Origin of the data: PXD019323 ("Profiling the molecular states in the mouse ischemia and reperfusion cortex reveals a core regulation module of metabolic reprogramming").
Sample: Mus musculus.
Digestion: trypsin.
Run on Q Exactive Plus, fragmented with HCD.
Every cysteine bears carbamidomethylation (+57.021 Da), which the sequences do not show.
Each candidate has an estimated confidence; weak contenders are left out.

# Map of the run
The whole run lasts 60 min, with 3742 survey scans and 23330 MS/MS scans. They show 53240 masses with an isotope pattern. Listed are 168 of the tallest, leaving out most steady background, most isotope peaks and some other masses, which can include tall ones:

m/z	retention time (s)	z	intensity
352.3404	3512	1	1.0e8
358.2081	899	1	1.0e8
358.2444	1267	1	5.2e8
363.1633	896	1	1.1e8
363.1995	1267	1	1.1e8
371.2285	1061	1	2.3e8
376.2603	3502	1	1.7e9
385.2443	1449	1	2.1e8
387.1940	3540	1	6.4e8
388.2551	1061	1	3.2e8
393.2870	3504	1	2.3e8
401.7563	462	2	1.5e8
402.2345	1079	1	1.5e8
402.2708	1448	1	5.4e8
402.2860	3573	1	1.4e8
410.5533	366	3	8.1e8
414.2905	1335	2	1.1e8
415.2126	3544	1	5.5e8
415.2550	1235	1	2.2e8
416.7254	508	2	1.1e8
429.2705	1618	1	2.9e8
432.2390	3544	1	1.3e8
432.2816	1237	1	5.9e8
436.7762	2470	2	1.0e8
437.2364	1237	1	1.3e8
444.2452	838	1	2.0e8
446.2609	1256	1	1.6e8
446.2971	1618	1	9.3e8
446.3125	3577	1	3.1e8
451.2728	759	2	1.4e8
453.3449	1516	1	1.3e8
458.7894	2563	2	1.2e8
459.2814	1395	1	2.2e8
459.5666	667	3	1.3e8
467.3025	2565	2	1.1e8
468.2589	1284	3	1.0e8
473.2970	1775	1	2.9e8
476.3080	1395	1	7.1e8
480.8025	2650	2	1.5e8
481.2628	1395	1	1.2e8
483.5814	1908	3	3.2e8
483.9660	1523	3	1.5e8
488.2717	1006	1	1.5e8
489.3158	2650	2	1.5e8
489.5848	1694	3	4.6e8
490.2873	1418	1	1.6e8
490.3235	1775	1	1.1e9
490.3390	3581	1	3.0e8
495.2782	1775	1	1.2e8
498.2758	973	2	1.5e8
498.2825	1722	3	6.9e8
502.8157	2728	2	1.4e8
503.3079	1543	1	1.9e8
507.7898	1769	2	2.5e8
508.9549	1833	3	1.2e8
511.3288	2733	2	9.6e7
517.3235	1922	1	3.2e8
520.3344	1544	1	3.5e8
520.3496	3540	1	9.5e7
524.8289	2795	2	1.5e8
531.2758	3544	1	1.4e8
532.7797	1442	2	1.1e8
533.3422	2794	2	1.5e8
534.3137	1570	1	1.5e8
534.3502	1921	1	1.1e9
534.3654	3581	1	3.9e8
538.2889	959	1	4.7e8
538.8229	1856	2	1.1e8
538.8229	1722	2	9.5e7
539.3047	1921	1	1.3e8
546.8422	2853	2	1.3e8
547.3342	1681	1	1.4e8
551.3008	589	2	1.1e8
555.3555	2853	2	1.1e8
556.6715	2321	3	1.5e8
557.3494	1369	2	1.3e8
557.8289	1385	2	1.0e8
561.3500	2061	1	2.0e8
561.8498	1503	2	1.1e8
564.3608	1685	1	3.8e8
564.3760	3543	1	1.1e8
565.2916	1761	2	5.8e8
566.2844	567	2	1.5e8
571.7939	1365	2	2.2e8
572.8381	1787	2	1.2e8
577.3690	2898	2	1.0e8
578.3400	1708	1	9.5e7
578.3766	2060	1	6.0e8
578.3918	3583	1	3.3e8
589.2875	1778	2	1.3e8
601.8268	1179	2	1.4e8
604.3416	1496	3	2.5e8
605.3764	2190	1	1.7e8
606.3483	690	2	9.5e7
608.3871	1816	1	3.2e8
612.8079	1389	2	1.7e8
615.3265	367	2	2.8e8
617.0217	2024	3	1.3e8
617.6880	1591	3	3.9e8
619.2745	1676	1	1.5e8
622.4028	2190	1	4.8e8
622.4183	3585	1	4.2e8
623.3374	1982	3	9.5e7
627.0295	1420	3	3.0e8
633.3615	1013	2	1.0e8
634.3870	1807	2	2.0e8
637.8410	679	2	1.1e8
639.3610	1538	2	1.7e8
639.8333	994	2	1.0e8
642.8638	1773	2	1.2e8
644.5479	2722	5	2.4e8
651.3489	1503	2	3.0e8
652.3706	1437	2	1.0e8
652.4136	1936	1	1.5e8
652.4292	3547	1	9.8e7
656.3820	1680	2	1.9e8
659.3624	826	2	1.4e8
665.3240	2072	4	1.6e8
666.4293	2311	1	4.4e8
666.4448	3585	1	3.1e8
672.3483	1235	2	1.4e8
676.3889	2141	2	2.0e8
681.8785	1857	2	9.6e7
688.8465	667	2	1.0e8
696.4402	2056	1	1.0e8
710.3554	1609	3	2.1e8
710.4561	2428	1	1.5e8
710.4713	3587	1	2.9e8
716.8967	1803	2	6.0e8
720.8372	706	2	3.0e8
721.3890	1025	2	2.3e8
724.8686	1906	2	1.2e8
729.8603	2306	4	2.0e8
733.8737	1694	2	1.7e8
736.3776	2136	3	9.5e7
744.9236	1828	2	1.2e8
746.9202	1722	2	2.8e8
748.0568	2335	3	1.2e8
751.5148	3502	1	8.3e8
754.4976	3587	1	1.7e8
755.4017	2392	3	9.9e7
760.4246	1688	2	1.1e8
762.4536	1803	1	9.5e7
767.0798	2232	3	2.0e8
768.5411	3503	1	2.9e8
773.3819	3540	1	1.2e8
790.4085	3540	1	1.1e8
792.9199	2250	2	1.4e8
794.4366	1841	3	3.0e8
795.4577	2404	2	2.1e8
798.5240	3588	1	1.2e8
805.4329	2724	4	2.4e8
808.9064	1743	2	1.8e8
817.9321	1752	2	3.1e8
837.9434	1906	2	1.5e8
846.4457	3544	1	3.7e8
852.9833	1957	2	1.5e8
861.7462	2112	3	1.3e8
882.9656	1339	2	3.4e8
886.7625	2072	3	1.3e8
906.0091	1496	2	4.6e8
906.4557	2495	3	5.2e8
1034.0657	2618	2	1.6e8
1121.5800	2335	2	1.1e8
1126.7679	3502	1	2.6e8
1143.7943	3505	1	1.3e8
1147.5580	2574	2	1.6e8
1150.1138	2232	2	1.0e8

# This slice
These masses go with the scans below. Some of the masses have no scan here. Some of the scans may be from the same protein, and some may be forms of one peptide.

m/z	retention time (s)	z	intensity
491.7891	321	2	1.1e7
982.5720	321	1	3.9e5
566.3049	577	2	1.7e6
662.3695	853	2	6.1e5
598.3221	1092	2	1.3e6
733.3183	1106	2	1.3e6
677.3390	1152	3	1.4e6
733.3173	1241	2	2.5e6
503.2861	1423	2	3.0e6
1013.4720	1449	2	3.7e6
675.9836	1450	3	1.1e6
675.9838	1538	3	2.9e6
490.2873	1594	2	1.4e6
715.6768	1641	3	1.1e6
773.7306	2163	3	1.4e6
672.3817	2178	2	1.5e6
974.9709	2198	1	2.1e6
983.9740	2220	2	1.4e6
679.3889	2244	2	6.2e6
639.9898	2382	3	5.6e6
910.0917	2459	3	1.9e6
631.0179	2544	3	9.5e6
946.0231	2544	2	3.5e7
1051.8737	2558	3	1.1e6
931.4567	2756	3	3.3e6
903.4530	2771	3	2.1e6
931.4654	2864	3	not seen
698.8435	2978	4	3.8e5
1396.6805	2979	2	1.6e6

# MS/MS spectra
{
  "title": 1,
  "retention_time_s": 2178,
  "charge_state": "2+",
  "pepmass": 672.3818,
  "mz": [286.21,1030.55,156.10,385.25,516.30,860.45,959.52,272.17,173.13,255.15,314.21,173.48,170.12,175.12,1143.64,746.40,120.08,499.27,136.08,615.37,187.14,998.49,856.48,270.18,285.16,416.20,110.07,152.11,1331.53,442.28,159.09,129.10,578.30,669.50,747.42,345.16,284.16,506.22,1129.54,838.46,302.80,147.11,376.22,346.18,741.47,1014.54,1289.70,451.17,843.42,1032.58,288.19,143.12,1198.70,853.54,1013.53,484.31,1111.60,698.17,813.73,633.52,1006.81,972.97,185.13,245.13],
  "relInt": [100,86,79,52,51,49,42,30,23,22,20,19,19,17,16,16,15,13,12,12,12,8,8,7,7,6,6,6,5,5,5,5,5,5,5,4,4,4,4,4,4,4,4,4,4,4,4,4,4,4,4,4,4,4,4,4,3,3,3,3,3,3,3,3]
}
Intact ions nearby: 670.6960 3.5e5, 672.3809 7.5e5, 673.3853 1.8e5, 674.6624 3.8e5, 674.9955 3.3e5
What each peak is: 175.12 = y1+ +R, 272.17 = y2+ +P, 516.30 = y4+ +PF, 615.37 = y5+ +V, 746.40 = y6+ +M, 860.45 = y7+ +N, 959.52 = y8+ +V, 1030.55 = y9+ +A, 1143.64 = y10+ +L, 314.21 = b2+ +K(lac)L, 385.25 = b3+ +A, 484.31 = b4+ +V, 255.15 = y2-NH3+, 499.27 = y4-NH3+, 843.42 = y7-NH3+, 1013.53 = y9-NH3+, 173.13 = a1+, 286.21 = a2+, 185.13 = int LA, 245.13 = int PF, 285.16 = int AVN, 345.16 = int VNM, 416.20 = int AVNM, 120.08 = imm(F), 1014.54 = y9-NH3+ M+1
Interpretation: K(lac)LAVNMVPFPR (confidence 0.75) or something else (confidence 0.25)
Source protein: Tubulin beta-5 chain (Tubb5, P99024) (or a close relative), if the peptide is right

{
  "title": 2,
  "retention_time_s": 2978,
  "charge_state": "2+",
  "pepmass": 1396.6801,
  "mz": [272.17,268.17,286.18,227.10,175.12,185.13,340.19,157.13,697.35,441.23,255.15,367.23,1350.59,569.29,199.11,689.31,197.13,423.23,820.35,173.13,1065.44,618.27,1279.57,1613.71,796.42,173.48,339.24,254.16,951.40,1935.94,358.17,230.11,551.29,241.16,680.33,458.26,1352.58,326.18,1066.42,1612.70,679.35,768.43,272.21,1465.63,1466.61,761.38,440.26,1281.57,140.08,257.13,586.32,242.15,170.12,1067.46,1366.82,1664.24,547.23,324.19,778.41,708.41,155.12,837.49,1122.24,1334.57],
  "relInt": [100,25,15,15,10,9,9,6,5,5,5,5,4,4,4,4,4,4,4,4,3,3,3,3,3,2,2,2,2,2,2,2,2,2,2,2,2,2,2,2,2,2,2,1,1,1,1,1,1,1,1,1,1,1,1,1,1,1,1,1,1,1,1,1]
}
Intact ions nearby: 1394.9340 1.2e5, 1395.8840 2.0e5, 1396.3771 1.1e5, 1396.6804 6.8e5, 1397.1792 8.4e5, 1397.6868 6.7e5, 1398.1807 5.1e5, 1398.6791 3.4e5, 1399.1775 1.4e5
What each peak is: 175.12 = y1+ +R, 272.17 = y2+ +P, 547.23 = y4+ +CD, 618.27 = y5+ +A, 689.31 = y6+ +A, 820.35 = y7+ +M, 951.40 = y8+ +M, 1065.44 = y9+ +N, 1279.57 = y10+ +K(hib), 1350.59 = y11+ +A, 1465.63 = y12+ +D, 1612.70 = y13+ +F, 185.13 = b2+ +AL, 286.18 = b3+ +T, 254.16 = y2-H2O+, 255.15 = y2-NH3+, 268.17 = b3-H2O+, 367.23 = b4-H2O+, 157.13 = a2+, 197.13 = int VP, 199.11 = int PE-CO, 227.10 = int PE, 230.11 = int TQ, 257.13 = int QQ, 326.18 = int VPE, 340.19 = int PEL, 358.17 = int TQQ, 441.23 = int PELT, 697.35 = int PELTQQ, 1613.71 = y13+ M+1
Interpretation: ALTVPELTQQVFDAK(hib)NMMAACDPR (confidence 0.90)
Source protein: Tubulin beta-5 chain (Tubb5, P99024)

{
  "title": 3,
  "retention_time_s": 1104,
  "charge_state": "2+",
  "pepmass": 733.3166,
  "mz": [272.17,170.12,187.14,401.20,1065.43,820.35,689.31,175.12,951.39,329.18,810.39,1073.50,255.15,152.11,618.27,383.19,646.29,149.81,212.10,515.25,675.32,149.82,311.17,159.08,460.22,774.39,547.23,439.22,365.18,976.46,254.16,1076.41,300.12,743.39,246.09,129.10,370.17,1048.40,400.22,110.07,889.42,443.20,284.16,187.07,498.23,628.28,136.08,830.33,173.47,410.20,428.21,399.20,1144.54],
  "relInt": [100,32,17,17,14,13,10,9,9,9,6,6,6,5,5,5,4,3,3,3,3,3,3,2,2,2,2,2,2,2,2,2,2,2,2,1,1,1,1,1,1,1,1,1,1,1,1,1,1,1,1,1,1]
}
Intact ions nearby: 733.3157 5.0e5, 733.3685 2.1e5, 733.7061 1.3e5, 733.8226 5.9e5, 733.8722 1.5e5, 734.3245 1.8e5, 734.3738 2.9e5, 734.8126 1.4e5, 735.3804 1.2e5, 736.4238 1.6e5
Compared with scan 2, the neutral mass is about 1326.73 Da lighter. The peaks in common include that scan's y1+, y2+, y4+, y5+, y6+, y7+, y8+ and y9+.
What each peak is: 175.12 = y1+ +R, 272.17 = y2+ +P, 547.23 = y4+ +CD, 618.27 = y5+ +A, 689.31 = y6+ +A, 820.35 = y7+ +M, 951.39 = y8+ +M, 1065.43 = y9+ +N, 187.07 = b2+ +DA, 401.20 = b3+ +K(hib), 515.25 = b4+ +N, 646.29 = b5+ +M, 254.16 = y2-H2O+, 255.15 = y2-NH3+, 370.17 = y3-NH3+, 1048.40 = y9-NH3+, 383.19 = b3-H2O+, 628.28 = b5-H2O+, 159.08 = a2+, 246.09 = int NM, 329.18 = int K(hib)N, 400.22 = int AK(hib)N, 460.22 = int K(hib)NM
Interpretation: DAK(hib)NMMAACDPR (confidence 0.90)
Source protein: Tubulin beta-5 chain (Tubb5, P99024) (or a close relative)

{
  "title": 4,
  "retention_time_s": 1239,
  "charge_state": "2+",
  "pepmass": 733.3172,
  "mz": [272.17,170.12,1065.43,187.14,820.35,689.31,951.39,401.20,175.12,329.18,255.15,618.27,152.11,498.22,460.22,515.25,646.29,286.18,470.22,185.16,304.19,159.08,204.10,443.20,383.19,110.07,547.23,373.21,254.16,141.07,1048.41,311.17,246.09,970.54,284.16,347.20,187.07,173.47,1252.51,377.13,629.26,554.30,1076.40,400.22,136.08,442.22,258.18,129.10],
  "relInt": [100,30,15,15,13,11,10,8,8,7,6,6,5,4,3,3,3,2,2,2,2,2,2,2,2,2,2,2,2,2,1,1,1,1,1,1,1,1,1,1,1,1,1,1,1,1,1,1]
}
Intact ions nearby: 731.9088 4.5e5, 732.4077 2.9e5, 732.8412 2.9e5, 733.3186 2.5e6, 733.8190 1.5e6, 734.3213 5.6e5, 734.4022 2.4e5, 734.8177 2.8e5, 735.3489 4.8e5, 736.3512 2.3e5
The same precursor as scan 3, but 2 min later. Recurring here: scan 3's y1+, y2+, y4+, y5+, y6+, y7+, y8+ and y9+.
What each peak is: 175.12 = y1+ +R, 272.17 = y2+ +P, 547.23 = y4+ +CD, 618.27 = y5+ +A, 689.31 = y6+ +A, 820.35 = y7+ +M, 951.39 = y8+ +M, 1065.43 = y9+ +N, 187.07 = b2+ +DA, 401.20 = b3+ +K(hib), 515.25 = b4+ +N, 646.29 = b5+ +M, 254.16 = y2-H2O+, 255.15 = y2-NH3+, 1048.41 = y9-NH3+, 383.19 = b3-H2O+, 498.22 = b4-NH3+, 629.26 = b5-NH3+, 159.08 = a2+, 373.21 = a3+, 246.09 = int NM, 258.18 = int AK(hib)-CO, 286.18 = int AK(hib), 329.18 = int K(hib)N, 377.13 = int NMM, 400.22 = int AK(hib)N, 460.22 = int K(hib)NM
Interpretation: DAK(hib)NMMAACDPR (confidence 0.90)
Source protein: Tubulin beta-5 chain (Tubb5, P99024) (or a close relative)

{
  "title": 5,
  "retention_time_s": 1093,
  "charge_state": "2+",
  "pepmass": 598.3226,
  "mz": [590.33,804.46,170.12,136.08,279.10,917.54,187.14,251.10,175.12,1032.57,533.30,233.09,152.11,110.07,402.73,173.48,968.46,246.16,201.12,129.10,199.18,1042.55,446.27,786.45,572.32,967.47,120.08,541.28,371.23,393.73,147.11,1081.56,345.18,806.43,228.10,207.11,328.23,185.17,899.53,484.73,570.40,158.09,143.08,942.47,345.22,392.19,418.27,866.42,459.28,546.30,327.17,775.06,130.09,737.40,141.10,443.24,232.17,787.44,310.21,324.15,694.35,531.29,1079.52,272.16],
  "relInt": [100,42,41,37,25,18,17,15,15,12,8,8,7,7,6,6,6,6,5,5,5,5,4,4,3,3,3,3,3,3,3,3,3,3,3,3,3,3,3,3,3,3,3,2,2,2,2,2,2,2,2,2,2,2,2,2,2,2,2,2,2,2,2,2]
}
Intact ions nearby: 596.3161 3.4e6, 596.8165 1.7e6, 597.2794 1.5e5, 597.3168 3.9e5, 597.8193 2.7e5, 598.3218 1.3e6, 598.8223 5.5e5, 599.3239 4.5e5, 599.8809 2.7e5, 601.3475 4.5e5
What each peak is: 175.12 = y1+ +R, 246.16 = y2+ +A, 345.22 = y3+ +V, 446.27 = y4+ +T, 533.30 = y5+ +S, 590.33 = y6+ +G, 804.46 = y7+ +K(hib), 402.73 = y7++, 917.54 = y8+ +L, 459.28 = y8++, 1032.57 = y9+ +D, 279.10 = b2+ +YD, 392.19 = b3+ +L, 158.09 = y1-NH3+, 572.32 = y6-H2O+, 786.45 = y7-H2O+, 787.44 = y7-NH3+, 393.73 = y7-H2O++, 899.53 = y8-H2O+, 251.10 = a2+, 201.12 = int TV, 272.16 = int K(hib)G, 328.23 = int LK(hib), 345.18 = int GSTV, 136.08 = imm(Y)
Interpretation: YDLK(hib)GSTVAR (confidence 0.90)
Source protein: Phosphatidylinositol 5-phosphate 4-kinase type-2 beta (Pip4k2b, Q80XI4) (or a close relative)

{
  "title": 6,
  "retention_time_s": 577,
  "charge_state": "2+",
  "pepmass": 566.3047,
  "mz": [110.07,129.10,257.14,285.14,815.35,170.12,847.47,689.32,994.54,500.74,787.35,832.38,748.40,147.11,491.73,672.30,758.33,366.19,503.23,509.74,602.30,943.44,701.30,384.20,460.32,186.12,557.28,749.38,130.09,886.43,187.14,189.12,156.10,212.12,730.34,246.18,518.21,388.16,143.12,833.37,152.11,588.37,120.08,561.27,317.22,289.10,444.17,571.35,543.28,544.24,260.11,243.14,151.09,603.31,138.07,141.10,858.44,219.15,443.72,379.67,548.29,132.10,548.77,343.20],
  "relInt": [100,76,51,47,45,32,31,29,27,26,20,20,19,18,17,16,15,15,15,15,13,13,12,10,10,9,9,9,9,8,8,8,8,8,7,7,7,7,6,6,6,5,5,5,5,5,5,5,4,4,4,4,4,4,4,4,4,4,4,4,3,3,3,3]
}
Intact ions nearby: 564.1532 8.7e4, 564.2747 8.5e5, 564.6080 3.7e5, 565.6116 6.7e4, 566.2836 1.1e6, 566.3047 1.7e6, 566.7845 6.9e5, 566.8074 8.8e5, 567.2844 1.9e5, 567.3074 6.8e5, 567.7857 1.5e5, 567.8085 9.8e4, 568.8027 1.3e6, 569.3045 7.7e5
What each peak is: 147.11 = y1+ +K, 246.18 = y2+ +V, 460.32 = y3+ +K(hib), 588.37 = y4+ +Q, 748.40 = y5+ +C, 847.47 = y6+ +V, 994.54 = y7+ +F, 285.14 = b2+ +HF, 384.20 = b3+ +V, 544.24 = b4+ +C, 672.30 = b5+ +Q, 886.43 = b6+ +K(hib), 443.72 = b6++, 129.10 = y1-H2O+, 130.09 = y1-NH3+, 571.35 = y4-NH3+, 366.19 = b3-H2O+, 257.14 = a2+, 858.44 = a6+, 260.11 = int VC, 289.10 = int CQ, 343.20 = int QK(hib), 388.16 = int VCQ, 503.23 = int CQK(hib), 602.30 = int VCQK(hib), 110.07 = imm(H), 120.08 = imm(F)
Interpretation: HFVCQK(hib)VK (confidence 0.90)
Source protein: Phosphatidylinositol 5-phosphate 4-kinase type-2 beta (Pip4k2b, Q80XI4)

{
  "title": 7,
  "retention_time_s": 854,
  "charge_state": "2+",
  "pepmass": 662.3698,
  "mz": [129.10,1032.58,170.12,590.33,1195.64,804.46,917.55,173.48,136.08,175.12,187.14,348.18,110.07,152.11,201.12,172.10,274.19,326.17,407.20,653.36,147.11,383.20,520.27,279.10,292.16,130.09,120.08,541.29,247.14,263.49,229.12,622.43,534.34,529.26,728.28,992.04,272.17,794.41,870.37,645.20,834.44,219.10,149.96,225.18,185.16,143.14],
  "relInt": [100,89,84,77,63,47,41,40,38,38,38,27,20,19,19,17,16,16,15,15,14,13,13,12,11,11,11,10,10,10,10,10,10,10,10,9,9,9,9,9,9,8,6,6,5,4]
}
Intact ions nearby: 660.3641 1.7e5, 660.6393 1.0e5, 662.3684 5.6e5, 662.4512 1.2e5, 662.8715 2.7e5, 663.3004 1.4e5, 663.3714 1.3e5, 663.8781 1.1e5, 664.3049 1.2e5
Relative to scan 5, this peptide measures about 128.09 Da heavier. Shared peaks include scan 5's y1+, y6+, y7+, y8+ and y9+. Moved by the same mass: scan 5's b2+ to 407.20 (b3+ here), b3+ to 520.27 (b4+ here).
What each peak is: 175.12 = y1+ +R, 590.33 = y6+, 804.46 = y7+ +K(hib), 917.55 = y8+ +L, 1032.58 = y9+ +D, 1195.64 = y10+ +Y, 292.16 = b2+ +KY, 407.20 = b3+ +D, 520.27 = b4+ +L, 653.36 = parent-H2O++, 201.12 = int TV, 229.12 = int DL, 279.10 = int YD, 136.08 = imm(Y)
Interpretation: KYDLK(hib)GSTVAR (confidence 0.90)
Source protein: Phosphatidylinositol 5-phosphate 4-kinase type-2 beta (Pip4k2b, Q80XI4) (or a close relative)

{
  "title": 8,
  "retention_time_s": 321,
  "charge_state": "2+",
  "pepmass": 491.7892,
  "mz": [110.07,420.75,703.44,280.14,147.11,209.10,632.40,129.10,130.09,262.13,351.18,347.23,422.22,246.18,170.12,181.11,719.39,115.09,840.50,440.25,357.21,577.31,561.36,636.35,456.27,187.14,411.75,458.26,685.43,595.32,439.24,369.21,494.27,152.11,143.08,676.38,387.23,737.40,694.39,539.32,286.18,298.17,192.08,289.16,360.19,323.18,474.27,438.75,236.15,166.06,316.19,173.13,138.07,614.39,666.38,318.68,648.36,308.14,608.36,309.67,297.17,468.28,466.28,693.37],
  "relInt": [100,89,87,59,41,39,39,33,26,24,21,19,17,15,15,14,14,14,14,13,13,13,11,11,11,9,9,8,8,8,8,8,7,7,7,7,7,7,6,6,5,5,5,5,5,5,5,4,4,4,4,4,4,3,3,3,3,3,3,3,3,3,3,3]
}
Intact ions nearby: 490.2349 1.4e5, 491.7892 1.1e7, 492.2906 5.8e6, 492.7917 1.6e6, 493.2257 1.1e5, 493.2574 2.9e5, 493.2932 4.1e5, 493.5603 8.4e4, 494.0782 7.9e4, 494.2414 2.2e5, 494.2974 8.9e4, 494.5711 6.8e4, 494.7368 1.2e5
What each peak is: 147.11 = y1+ +K, 246.18 = y2+ +V, 347.23 = y3+ +T, 561.36 = y4+ +K(hib), 632.40 = y5+ +A, 703.44 = y6+ +A, 840.50 = y7+ +H, 420.75 = y7++, 456.27 = y8++ +A, 143.08 = b2+ +AA, 280.14 = b3+ +H, 351.18 = b4+ +A, 422.22 = b5+ +A, 636.35 = b6+ +K(hib), 318.68 = b6++, 737.40 = b7+ +T, 129.10 = y1-H2O+, 130.09 = y1-NH3+, 614.39 = y5-H2O+, 685.43 = y6-H2O+, 411.75 = y7-H2O++, 262.13 = b3-H2O+, 309.67 = b6-H2O++, 719.39 = b7-H2O+, 360.19 = b7-H2O++, 115.09 = a2+, 323.18 = a4+, 608.36 = a6+, 181.11 = int AH-CO, 209.10 = int AH, 286.18 = int AK(hib), 316.19 = int K(hib)T, 357.21 = int AAK(hib), 387.23 = int AK(hib)T, 458.26 = int AAK(hib)T, 494.27 = int HAAK(hib), 110.07 = imm(H)
Interpretation: AAHAAK(hib)TVK (confidence 0.90)
Source protein: Phosphatidylinositol 5-phosphate 4-kinase type-2 beta (Pip4k2b, Q80XI4) (or a close relative)

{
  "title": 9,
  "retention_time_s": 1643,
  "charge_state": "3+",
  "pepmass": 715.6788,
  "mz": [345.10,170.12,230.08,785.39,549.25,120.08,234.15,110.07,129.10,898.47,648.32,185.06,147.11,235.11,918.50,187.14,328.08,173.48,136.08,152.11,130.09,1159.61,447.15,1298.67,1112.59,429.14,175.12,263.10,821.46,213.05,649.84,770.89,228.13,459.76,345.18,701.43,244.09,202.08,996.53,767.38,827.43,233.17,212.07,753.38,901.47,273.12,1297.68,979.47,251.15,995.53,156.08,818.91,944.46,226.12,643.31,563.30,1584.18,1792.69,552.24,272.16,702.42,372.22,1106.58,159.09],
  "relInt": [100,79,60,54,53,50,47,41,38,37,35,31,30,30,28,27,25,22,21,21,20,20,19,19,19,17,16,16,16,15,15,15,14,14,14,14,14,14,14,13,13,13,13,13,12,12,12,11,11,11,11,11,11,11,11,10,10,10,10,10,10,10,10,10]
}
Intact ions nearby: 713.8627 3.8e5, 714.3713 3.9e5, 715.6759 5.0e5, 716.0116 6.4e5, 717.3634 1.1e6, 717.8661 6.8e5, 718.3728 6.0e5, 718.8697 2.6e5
What each peak is: 147.11 = y1+ +K, 234.15 = y2+ +S, 549.25 = y5+ +GEE, 648.32 = y6+ +V, 785.39 = y7+ +H, 898.47 = y8+ +L, 1112.59 = y9+ +K(hib), 1297.68 = y11+ +GQ, 770.89 = y13++ +NE, 827.43 = y14++ +L, 230.08 = b2+ +DN, 345.10 = b3+ +D, 129.10 = y1-H2O+, 130.09 = y1-NH3+, 345.18 = y3-H2O+, 767.38 = y7-H2O+, 818.91 = y14-NH3++, 212.07 = b2-H2O+, 213.05 = b2-NH3+, 328.08 = b3-NH3+, 202.08 = a2+, 228.13 = int LN, 235.11 = int DF-CO, 244.09 = int NE, 251.15 = int LH, 263.10 = int DF, 110.07 = imm(H), 120.08 = imm(F)
Interpretation: DNDFLNEGQK(hib)LHVGEESK (confidence 0.90)
Source protein: Phosphatidylinositol 5-phosphate 4-kinase type-2 beta (Pip4k2b, Q80XI4)

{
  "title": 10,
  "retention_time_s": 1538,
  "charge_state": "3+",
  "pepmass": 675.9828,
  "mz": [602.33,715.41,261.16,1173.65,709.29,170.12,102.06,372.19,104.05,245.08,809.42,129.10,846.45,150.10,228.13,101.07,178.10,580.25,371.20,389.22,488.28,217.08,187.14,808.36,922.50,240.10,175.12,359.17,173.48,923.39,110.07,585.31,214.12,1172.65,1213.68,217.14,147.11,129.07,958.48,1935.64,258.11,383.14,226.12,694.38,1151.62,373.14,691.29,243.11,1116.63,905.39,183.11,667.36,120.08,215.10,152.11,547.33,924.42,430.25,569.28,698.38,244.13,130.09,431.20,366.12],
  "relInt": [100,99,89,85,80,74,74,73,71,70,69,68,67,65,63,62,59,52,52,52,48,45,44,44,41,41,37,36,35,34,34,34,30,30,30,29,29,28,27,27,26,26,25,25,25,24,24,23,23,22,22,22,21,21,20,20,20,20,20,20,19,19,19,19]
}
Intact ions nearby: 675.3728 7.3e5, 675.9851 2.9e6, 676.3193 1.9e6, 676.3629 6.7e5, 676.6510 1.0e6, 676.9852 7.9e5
What each peak is: 147.11 = y1+ +K, 261.16 = y2+ +N, 389.22 = y3+ +Q, 488.28 = y4+ +V, 602.33 = y5+ +N, 715.41 = y6+ +L, 846.45 = y7+ +M, 366.12 = b3+ +M(ox)SM, 580.25 = b4+ +K(hib), 709.29 = b5+ +E, 808.36 = b6+ +V, 923.39 = b7+ +D, 129.10 = y1-H2O+, 130.09 = y1-NH3+, 244.13 = y2-NH3+, 371.20 = y3-H2O+, 372.19 = y3-NH3+, 585.31 = y5-NH3+, 698.38 = y6-NH3+, 691.29 = b5-H2O+, 905.39 = b7-H2O+, 359.17 = int MLN, 373.14 = int DEQ, 101.07 = imm(Q), 102.06 = imm(E), 104.05 = imm(M)
Interpretation: M(ox)SMK(hib)EVDEQMLNVQNK (confidence 0.75) or MSM(ox)K(hib)EVDEQMLNVQNK (confidence 0.10)
Localization is not certain.
Source protein: Tubulin beta-5 chain (Tubb5, P99024) (or a close relative)

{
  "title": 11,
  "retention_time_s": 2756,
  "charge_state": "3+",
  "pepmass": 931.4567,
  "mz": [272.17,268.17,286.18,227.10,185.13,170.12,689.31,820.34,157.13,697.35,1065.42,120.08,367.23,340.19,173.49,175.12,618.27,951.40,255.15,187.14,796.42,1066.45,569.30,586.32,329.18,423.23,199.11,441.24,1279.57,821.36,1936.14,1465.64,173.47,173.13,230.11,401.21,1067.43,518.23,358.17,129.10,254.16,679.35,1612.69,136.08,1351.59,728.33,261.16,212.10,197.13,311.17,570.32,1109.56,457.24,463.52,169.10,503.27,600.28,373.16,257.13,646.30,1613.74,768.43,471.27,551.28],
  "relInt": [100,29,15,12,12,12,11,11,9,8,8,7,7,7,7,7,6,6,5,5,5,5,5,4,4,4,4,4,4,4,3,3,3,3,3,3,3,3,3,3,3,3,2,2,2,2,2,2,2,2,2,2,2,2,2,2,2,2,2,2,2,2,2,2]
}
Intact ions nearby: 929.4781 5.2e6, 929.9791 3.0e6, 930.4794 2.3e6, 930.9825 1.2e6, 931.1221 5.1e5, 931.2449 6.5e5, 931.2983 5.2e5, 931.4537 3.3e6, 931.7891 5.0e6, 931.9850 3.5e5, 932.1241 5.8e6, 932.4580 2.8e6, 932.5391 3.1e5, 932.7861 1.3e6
The same neutral mass as scan 2, in a different charge state, but 4 min earlier. The peaks in common include scan 2's y5+, y6+, y7+, y8+, y9+, y10+, y12+ and y13+.
What each peak is: 175.12 = y1+ +R, 272.17 = y2+ +P, 618.27 = y5+ +ACD, 689.31 = y6+ +A, 820.34 = y7+ +M, 951.40 = y8+ +M, 1065.42 = y9+ +N, 1279.57 = y10+ +K(hib), 1465.64 = y12+ +DA, 1612.69 = y13+ +F, 185.13 = b2+ +AL, 286.18 = b3+ +T, 254.16 = y2-H2O+, 255.15 = y2-NH3+, 268.17 = b3-H2O+, 367.23 = b4-H2O+, 157.13 = a2+, 197.13 = int VP, 199.11 = int PE-CO, 212.10 = int TQ-H2O, 227.10 = int PE, 230.11 = int TQ, 257.13 = int QQ, 329.18 = int K(hib)N, 340.19 = int PEL, 358.17 = int TQQ, 441.24 = int PELT, 457.24 = int TQQV, 569.30 = int PELTQ, 120.08 = imm(F)
Interpretation: ALTVPELTQQVFDAK(hib)NMMAACDPR (confidence 0.90)
Source protein: Tubulin beta-5 chain (Tubb5, P99024)

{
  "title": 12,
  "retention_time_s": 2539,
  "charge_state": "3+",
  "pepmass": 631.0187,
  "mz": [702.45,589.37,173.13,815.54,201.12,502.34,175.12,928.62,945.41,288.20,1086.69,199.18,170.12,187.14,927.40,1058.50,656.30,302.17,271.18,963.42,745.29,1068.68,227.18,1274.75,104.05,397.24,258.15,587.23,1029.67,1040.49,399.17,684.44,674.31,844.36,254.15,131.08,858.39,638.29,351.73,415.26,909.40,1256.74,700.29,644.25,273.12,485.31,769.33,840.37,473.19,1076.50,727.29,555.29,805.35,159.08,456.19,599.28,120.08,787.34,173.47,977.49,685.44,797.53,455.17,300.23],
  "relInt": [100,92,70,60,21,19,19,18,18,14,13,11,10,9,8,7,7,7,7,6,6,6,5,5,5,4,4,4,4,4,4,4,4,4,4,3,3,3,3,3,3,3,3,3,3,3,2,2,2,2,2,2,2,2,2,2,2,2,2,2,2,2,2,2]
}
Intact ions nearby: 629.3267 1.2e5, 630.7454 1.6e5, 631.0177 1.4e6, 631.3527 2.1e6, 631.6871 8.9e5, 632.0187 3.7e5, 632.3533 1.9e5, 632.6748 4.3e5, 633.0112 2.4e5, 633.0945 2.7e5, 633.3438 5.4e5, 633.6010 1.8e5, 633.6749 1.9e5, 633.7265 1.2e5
What each peak is: 175.12 = y1+ +R, 288.20 = y2+ +I, 502.34 = y3+ +K(hib), 589.37 = y4+ +S, 702.45 = y5+ +I, 351.73 = y5++, 815.54 = y6+ +L, 928.62 = y7+ +L, 1029.67 = y8+ +T, 1086.69 = y9+ +G, 1274.75 = y11+ +GM, 201.12 = b2+ +SL, 258.15 = b3+ +G, 674.31 = b9+, 805.35 = b10+ +M, 963.42 = b12+ +GT, 1076.50 = b13+ +L, 271.18 = y2-NH3+, 485.31 = y3-NH3+, 684.44 = y5-H2O+, 797.53 = y6-H2O+, 1068.68 = y9-H2O+, 1256.74 = y11-H2O+, 599.28 = b8-H2O+, 656.30 = b9-H2O+, 787.34 = b10-H2O+, 844.36 = b11-H2O+, 945.41 = b12-H2O+, 1058.50 = b13-H2O+, 173.13 = a2+, 131.08 = int GT-CO, 159.08 = int GT, 199.18 = int LL-CO, 227.18 = int LL, 273.12 = int GGGT, 302.17 = int SK(hib), 397.24 = int ISK(hib)-H2O, 415.26 = int ISK(hib), 104.05 = imm(M)
Interpretation: SLGGGTGSGMGTLLISK(hib)IR (confidence 0.90)
Source protein: Tubulin beta-5 chain (Tubb5, P99024) (or a close relative)

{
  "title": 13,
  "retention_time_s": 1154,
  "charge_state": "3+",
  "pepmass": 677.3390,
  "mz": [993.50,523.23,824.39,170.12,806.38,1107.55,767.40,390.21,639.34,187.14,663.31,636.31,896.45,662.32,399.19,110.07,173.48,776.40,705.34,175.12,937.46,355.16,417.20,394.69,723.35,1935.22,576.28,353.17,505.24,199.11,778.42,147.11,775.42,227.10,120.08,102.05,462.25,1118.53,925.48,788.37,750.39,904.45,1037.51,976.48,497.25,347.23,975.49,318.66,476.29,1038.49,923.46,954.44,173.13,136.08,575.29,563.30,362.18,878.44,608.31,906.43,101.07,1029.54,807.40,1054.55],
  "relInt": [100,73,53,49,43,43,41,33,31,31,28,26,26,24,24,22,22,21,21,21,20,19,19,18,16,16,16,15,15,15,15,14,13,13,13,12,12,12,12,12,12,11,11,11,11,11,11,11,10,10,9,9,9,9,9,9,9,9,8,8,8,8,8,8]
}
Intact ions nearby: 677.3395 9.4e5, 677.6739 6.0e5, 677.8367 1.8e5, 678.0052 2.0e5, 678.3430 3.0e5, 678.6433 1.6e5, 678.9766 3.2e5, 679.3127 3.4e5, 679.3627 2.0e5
What each peak is: 175.12 = y1+ +R, 476.29 = y3+ +SK(hib), 639.34 = y4+ +Y, 767.40 = y5+ +Q, 896.45 = y6+ +E, 993.50 = y7+ +P, 497.25 = y7++, 1107.55 = y8+ +N, 523.23 = b6+, 636.31 = b7+ +I, 318.66 = b7++, 723.35 = b8+ +S, 362.18 = b8++, 824.39 = b9+ +T, 923.46 = b10+ +V, 1037.51 = b11+ +N, 750.39 = y5-NH3+, 878.44 = y6-H2O+, 975.49 = y7-H2O+, 976.48 = y7-NH3+, 705.34 = b8-H2O+, 353.17 = b8-H2O++, 806.38 = b9-H2O+, 608.31 = a7+, 199.11 = int PE-CO, 227.10 = int PE, 355.16 = int PEQ, 101.07 = imm(Q), 102.05 = imm(E), 110.07 = imm(H), 136.08 = imm(Y)
Interpretation: HGAGAEISTVNPEQYSK(hib)R (confidence 0.90)
Source protein: Phosphatidylinositol 5-phosphate 4-kinase type-2 beta (Pip4k2b, Q80XI4) (or a close relative)

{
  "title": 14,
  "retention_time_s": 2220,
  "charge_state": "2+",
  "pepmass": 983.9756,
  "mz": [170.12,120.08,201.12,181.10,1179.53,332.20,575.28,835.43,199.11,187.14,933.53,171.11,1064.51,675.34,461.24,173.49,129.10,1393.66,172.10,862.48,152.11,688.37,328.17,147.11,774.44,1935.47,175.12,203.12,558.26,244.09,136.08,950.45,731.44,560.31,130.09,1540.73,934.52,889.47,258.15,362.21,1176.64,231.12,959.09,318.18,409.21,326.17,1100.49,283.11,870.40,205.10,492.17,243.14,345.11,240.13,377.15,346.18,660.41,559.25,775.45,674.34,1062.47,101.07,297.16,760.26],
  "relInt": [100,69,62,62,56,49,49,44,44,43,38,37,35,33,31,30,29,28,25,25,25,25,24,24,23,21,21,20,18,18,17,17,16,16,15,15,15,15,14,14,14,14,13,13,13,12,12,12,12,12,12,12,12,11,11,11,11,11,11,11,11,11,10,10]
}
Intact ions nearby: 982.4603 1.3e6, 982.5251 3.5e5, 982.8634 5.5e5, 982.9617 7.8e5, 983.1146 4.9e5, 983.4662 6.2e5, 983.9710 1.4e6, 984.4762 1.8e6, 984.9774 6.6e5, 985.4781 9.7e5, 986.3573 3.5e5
What each peak is: 147.11 = y1+ +K, 332.20 = y3+ +GQ, 461.24 = y4+ +E, 575.28 = y5+ +N, 688.37 = y6+ +L, 835.43 = y7+ +F, 950.45 = y8+ +D, 1064.51 = y9+ +N, 1179.53 = y10+ +D, 1393.66 = y11+ +K(hib), 1540.73 = y12+ +F, 326.17 = b3+ +DLP, 129.10 = y1-H2O+, 130.09 = y1-NH3+, 258.15 = y2-NH3+, 558.26 = y5-NH3+, 409.21 = b4-H2O+, 201.12 = a2+, 328.17 = int PTF-H2O, 345.11 = int DND, 346.18 = int PTF, 377.15 = int NDF, 492.17 = int DNDF, 560.31 = int PTFK(hib), 675.34 = int PTFK(hib)D, 101.07 = imm(Q), 120.08 = imm(F)
Interpretation: DLPTFK(hib)DNDFLNEGQK (confidence 0.90)
Source protein: Phosphatidylinositol 5-phosphate 4-kinase type-2 beta (Pip4k2b, Q80XI4)

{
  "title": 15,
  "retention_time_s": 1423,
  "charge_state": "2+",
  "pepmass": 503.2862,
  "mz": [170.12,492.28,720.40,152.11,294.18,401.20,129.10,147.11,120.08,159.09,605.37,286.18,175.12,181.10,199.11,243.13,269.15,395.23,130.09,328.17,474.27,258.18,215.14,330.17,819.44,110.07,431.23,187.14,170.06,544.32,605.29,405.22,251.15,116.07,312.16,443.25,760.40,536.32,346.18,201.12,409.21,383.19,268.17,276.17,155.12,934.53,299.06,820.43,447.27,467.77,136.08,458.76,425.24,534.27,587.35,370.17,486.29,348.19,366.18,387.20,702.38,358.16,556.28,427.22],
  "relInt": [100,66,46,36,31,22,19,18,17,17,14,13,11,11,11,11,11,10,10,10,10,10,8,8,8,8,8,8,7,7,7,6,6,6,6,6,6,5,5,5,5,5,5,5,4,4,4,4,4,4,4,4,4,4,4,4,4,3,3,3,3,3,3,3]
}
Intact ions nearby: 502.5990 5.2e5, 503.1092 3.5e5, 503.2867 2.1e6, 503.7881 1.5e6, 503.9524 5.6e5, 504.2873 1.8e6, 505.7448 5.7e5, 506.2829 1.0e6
What each peak is: 147.11 = y1+ +K, 294.18 = y2+ +F, 395.23 = y3+ +T, 492.28 = y4+ +P, 605.37 = y5+ +L, 720.40 = y6+ +D, 934.53 = y7+ +K(hib), 467.77 = y7++, 286.18 = b2+ +AK(hib), 401.20 = b3+ +D, 129.10 = y1-H2O+, 130.09 = y1-NH3+, 276.17 = y2-H2O+, 474.27 = y4-H2O+, 587.35 = y5-H2O+, 702.38 = y6-H2O+, 458.76 = y7-H2O++, 268.17 = b2-H2O+, 269.15 = b2-NH3+, 383.19 = b3-H2O+, 258.18 = a2+, 181.10 = int PT-H2O, 199.11 = int PT, 328.17 = int PTF-H2O, 330.17 = int K(hib)D, 346.18 = int PTF, 427.22 = int DLPT, 443.25 = int K(hib)DL, 120.08 = imm(F)
Interpretation: AK(hib)DLPTFK (confidence 0.90)
Source protein: Phosphatidylinositol 5-phosphate 4-kinase type-2 beta (Pip4k2b, Q80XI4)

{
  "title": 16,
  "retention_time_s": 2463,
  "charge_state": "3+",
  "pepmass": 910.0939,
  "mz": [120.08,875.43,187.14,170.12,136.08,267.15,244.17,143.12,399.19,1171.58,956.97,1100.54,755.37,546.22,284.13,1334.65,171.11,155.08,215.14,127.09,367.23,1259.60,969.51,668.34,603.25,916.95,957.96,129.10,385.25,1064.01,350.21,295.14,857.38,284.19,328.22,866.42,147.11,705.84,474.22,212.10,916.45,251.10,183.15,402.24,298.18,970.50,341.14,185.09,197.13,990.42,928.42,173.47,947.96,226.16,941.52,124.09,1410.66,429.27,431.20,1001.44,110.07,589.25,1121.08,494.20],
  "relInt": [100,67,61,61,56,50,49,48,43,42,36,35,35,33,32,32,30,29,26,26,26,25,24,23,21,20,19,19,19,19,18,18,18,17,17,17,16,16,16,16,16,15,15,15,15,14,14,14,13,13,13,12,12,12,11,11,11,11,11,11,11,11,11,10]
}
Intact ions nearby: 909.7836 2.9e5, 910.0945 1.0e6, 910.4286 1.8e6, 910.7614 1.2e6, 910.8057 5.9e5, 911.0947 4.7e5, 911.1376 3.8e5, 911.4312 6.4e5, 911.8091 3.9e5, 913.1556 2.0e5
What each peak is: 147.11 = y1+ +K, 244.17 = y2+ +P, 402.24 = y4+ +SA, 668.34 = y6+ +HE, 755.37 = y7+ +S, 969.51 = y8+ +K(hib), 1100.54 = y9+ +M, 1171.58 = y10+ +A, 1334.65 = y11+ +Y, 916.45 = y16++, 295.14 = b2+ +FF, 129.10 = y1-H2O+, 226.16 = y2-H2O+, 298.18 = y3-NH3+, 267.15 = a2+, 212.10 = int GPG, 284.13 = int PGE, 341.14 = int GPGE, 399.19 = int DPSV, 431.20 = int PGEF, 546.22 = int PGEFD, 110.07 = imm(H), 120.08 = imm(F), 136.08 = imm(Y), 916.95 = y16++ M+1
Interpretation: FFGPGEFDPSVDVYAMK(hib)SHESAPK (confidence 0.40) or something else (confidence 0.60)
Source protein: Phosphatidylinositol 5-phosphate 4-kinase type-2 beta (Pip4k2b, Q80XI4), if the peptide is right

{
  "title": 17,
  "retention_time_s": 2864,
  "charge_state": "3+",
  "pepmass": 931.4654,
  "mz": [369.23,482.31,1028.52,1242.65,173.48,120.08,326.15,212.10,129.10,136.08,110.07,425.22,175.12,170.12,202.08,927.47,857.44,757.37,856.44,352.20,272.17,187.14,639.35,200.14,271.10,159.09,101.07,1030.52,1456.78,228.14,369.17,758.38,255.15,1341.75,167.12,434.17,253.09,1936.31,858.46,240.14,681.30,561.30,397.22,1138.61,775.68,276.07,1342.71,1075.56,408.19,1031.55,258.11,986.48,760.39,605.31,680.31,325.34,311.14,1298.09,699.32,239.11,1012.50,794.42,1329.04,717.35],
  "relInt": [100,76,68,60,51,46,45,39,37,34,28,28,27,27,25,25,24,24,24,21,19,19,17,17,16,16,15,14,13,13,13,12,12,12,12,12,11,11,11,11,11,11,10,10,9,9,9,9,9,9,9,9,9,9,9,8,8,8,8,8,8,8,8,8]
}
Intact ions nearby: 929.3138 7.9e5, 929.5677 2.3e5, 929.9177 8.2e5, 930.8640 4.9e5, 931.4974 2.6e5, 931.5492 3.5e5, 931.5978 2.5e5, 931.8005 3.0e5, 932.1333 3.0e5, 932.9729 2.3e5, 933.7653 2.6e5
What each peak is: 175.12 = y1+ +R, 272.17 = y2+ +P, 369.23 = y3+ +P, 482.31 = y4+ +I, 757.37 = y6+ +CD, 856.44 = y7+ +V, 927.47 = y8+ +A, 1028.52 = y9+ +T, 1242.65 = y10+ +K(hib), 202.08 = b2+ +NS, 255.15 = y2-NH3+, 352.20 = y3-NH3+, 271.10 = b3-H2O+, 434.17 = b4-H2O+, 680.31 = b6-H2O+, 212.10 = int PN, 276.07 = int CD, 311.14 = int YF, 326.15 = int PNN, 425.22 = int PNNV, 639.35 = int PNNVK(hib), 120.08 = imm(F), 136.08 = imm(Y), 159.09 = imm(W), 857.44 = y7+ M+1
Interpretation: NSSYFVEWIPNNVK(hib)TAVCDIPPR (confidence 0.40) or something else (confidence 0.60)
Source protein: Tubulin beta-5 chain (Tubb5, P99024) (or a close relative), if the peptide is right

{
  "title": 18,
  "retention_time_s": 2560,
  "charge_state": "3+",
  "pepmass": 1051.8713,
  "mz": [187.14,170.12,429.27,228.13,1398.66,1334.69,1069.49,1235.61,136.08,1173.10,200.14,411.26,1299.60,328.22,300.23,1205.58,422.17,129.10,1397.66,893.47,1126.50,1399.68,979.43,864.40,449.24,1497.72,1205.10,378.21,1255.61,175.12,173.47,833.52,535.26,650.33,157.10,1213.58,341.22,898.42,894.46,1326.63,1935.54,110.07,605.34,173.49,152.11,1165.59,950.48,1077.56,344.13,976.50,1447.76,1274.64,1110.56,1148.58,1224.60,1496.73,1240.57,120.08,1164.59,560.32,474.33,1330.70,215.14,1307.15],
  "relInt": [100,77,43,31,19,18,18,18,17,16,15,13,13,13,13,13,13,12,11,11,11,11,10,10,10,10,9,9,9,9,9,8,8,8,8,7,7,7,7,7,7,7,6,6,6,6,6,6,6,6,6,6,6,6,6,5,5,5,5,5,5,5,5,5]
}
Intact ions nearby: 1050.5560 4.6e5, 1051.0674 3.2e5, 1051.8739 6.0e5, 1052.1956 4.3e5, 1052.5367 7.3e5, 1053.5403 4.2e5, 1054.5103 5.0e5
What each peak is: 175.12 = y1+ +R, 650.33 = y5+, 1299.60 = y12+, 1398.66 = y13+ +V, 1205.58 = y22++, 215.14 = b2+ +TL, 429.27 = b3+ +K(hib), 1148.58 = y11-CH4SO+, 1235.61 = y12-CH4SO+, 1334.69 = y13-CH4SO+, 1447.76 = y14-CH4SO+, 411.26 = b3-H2O+, 1165.59 = b21-H2O++, 187.14 = a2+, 110.07 = imm(H), 136.08 = imm(Y)
Interpretation: TLK(hib)LTTPTYGDLN(deam)HLVSATM(ox)SGVTTCLR (confidence 0.20) or TLK(hib)LTTPTYGDLNHLVSATM(ox)SGVTTCLR selected as M+1 (confidence 0.15) or something else (confidence 0.65)
The 1 Da shift has two readings: isotope or deamidation.
Source protein: Tubulin beta-5 chain (Tubb5, P99024) (or a close relative), if the peptide is right

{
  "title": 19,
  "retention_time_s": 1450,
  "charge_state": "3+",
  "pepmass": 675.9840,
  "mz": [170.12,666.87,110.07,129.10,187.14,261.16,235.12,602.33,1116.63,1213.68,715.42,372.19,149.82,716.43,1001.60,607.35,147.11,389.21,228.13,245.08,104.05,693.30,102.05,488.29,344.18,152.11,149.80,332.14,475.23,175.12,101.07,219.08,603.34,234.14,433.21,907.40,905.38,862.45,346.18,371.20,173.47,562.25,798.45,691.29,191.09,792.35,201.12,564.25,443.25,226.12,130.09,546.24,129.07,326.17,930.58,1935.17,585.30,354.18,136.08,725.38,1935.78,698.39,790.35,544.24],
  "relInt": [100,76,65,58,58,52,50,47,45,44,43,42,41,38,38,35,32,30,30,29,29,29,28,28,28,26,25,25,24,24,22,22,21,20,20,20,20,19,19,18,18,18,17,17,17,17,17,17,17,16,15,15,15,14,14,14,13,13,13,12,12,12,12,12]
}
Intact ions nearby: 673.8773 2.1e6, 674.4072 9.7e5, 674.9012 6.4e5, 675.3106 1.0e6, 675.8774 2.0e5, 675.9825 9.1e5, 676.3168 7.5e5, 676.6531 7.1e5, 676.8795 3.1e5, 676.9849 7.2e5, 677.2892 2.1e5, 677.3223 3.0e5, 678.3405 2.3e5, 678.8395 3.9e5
What each peak is: 147.11 = y1+ +K, 261.16 = y2+ +N, 389.21 = y3+ +Q, 488.29 = y4+ +V, 602.33 = y5+ +N, 715.42 = y6+ +L, 862.45 = y7+ +M(ox), 219.08 = b2+ +MS, 564.25 = b4+ +MK(hib), 693.30 = b5+ +E, 907.40 = b7+ +VD, 129.10 = y1-H2O+, 130.09 = y1-NH3+, 371.20 = y3-H2O+, 372.19 = y3-NH3+, 585.30 = y5-NH3+, 698.39 = y6-NH3+, 798.45 = y7-CH4SO+, 546.24 = b4-H2O+, 191.09 = a2+, 433.21 = int SMK(hib), 443.25 = int K(hib)EV, 475.23 = int MK(hib)E, 101.07 = imm(Q), 102.05 = imm(E), 104.05 = imm(M)
Interpretation: MSMK(hib)EVDEQM(ox)LNVQNK (confidence 0.90)
Source protein: Tubulin beta-5 chain (Tubb5, P99024) (or a close relative)

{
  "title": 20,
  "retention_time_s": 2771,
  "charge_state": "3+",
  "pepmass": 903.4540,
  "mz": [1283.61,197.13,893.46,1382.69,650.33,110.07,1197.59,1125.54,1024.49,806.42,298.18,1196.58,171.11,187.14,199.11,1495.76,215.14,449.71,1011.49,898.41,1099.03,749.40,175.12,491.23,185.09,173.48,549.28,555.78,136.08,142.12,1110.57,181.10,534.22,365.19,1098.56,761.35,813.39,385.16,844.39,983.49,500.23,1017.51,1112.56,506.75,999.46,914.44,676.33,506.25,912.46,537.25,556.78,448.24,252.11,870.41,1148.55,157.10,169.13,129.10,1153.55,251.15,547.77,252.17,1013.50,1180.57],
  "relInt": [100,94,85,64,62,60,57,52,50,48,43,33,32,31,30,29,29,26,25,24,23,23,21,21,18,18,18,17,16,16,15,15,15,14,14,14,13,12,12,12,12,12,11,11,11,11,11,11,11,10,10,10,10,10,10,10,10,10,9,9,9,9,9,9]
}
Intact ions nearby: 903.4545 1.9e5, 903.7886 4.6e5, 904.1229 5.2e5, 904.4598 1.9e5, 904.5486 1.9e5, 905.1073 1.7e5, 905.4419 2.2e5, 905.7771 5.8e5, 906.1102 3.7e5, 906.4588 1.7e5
What each peak is: 175.12 = y1+ +R, 448.24 = y3+ +CL, 549.28 = y4+ +T, 650.33 = y5+ +T, 749.40 = y6+ +V, 806.42 = y7+ +G, 893.46 = y8+ +S, 1024.49 = y9+ +M, 1125.54 = y10+ +T, 1196.58 = y11+ +A, 1283.61 = y12+ +S, 1382.69 = y13+ +V, 1495.76 = y14+ +L, 215.14 = b2+ +LT, 197.13 = b2-H2O+, 298.18 = b3-H2O+, 187.14 = a2+, 129.10 = int GV-CO, 157.10 = int GV, 171.11 = int TP-CO, 181.10 = int TP-H2O, 199.11 = int TP, 251.15 = int HL, 252.11 = int NH, 365.19 = int LNH, 110.07 = imm(H), 136.08 = imm(Y)
Interpretation: LTTPTYGDLNHLVSATMSGVTTCLR (confidence 0.99)
Source protein: Tubulin beta-5 chain (Tubb5, P99024) (or a close relative)

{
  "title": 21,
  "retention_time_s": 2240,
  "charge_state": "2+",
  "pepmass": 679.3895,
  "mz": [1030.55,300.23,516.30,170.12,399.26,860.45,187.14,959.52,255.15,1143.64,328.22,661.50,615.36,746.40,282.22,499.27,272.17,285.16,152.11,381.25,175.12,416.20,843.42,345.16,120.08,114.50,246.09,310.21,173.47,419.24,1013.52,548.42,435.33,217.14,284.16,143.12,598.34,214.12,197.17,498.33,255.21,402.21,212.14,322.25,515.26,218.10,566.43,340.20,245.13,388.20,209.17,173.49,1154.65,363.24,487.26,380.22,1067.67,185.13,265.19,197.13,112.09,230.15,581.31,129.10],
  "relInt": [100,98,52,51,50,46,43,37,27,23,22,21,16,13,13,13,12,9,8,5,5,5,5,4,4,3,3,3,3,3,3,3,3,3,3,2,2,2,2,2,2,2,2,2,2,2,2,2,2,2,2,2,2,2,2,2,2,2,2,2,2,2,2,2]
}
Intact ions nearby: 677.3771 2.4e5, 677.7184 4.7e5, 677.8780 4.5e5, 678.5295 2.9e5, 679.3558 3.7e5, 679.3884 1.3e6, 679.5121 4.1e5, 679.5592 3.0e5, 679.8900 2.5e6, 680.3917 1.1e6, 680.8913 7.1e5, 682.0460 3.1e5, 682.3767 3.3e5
What each peak is: 175.12 = y1+ +R, 272.17 = y2+ +P, 419.24 = y3+ +F, 516.30 = y4+ +P, 615.36 = y5+ +V, 746.40 = y6+ +M, 860.45 = y7+ +N, 959.52 = y8+ +V, 1030.55 = y9+ +A, 1143.64 = y10+ +L, 328.22 = b2+ +K(hib)L, 399.26 = b3+ +A, 498.33 = b4+ +V, 255.15 = y2-NH3+, 402.21 = y3-NH3+, 499.27 = y4-NH3+, 598.34 = y5-NH3+, 843.42 = y7-NH3+, 1013.52 = y9-NH3+, 310.21 = b2-H2O+, 381.25 = b3-H2O+, 187.14 = a1+, 300.23 = a2+, 185.13 = int LA, 197.13 = int VP, 214.12 = int VN, 217.14 = int PF-CO, 218.10 = int NM-CO, 245.13 = int PF, 246.09 = int NM, 285.16 = int AVN, 345.16 = int VNM, 416.20 = int AVNM, 112.09 = imm(R-NH3), 120.08 = imm(F)
Interpretation: K(hib)LAVNMVPFPR (confidence 0.90)
Source protein: Tubulin beta-5 chain (Tubb5, P99024) (or a close relative)

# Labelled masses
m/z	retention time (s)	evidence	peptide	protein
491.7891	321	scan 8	AAHAAK(hib)TVK	Pip4k2b (or a close relative)
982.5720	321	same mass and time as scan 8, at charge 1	AAHAAK(hib)TVK	Pip4k2b (or a close relative)
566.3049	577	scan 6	HFVCQK(hib)VK	Pip4k2b
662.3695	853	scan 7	KYDLK(hib)GSTVAR	Pip4k2b (or a close relative)
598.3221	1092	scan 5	YDLK(hib)GSTVAR	Pip4k2b (or a close relative)
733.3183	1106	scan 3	DAK(hib)NMMAACDPR	Tubb5 (or a close relative)
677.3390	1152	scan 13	HGAGAEISTVNPEQYSK(hib)R	Pip4k2b (or a close relative)
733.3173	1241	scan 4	DAK(hib)NMMAACDPR	Tubb5 (or a close relative)
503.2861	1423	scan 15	AK(hib)DLPTFK	Pip4k2b
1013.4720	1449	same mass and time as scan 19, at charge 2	MSMK(hib)EVDEQM(ox)LNVQNK	Tubb5 (or a close relative)
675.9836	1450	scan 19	MSMK(hib)EVDEQM(ox)LNVQNK	Tubb5 (or a close relative)
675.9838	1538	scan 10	M(ox)SMK(hib)EVDEQMLNVQNK (site uncertain)	Tubb5 (or a close relative)
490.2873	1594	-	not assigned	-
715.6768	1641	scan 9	DNDFLNEGQK(hib)LHVGEESK	Pip4k2b
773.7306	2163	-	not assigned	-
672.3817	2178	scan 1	K(lac)LAVNMVPFPR (uncertain)	Tubb5 (or a close relative), if the peptide is right
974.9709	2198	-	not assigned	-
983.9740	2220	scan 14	DLPTFK(hib)DNDFLNEGQK	Pip4k2b
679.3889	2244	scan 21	K(hib)LAVNMVPFPR	Tubb5 (or a close relative)
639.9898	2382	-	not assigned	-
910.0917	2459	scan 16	FFGPGEFDPSVDVYAMK(hib)SHESAPK (only a guess)	Pip4k2b, if the peptide is right
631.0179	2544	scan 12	SLGGGTGSGMGTLLISK(hib)IR	Tubb5 (or a close relative)
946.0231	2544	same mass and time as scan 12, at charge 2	SLGGGTGSGMGTLLISK(hib)IR	Tubb5 (or a close relative)
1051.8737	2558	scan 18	TLK(hib)LTTPTYGDLN(deam)HLVSATM(ox)SGVTTCLR (only a guess)	Tubb5 (or a close relative), if the peptide is right
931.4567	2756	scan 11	ALTVPELTQQVFDAK(hib)NMMAACDPR	Tubb5
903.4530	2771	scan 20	LTTPTYGDLNHLVSATMSGVTTCLR	Tubb5 (or a close relative)
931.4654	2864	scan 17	NSSYFVEWIPNNVK(hib)TAVCDIPPR (only a guess)	Tubb5 (or a close relative), if the peptide is right
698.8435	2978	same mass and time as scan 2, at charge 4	ALTVPELTQQVFDAK(hib)NMMAACDPR	Tubb5
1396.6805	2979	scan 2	ALTVPELTQQVFDAK(hib)NMMAACDPR	Tubb5

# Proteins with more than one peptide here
- Scans 2, 3, 4, 10, 11, 12, 19, 20 and 21: 6 peptides of Tubulin beta-5 chain (Tubb5, P99024). These scans cover residues 138-156, 217-241, 252-262, 283-306 and 321-336 of its 444 residues. 5 of the peptides could also come from a close relative. Scans 1, 17 and 18 may belong here too.
- Scans 5, 6, 7, 8, 9, 13, 14 and 15: 8 peptides of Phosphatidylinositol 5-phosphate 4-kinase type-2 beta (Pip4k2b, Q80XI4). These scans cover residues 27-34, 214-224, 232-257 and 380-406 of its 416 residues. 4 of the peptides could also come from a close relative. Scan 16 may belong here too.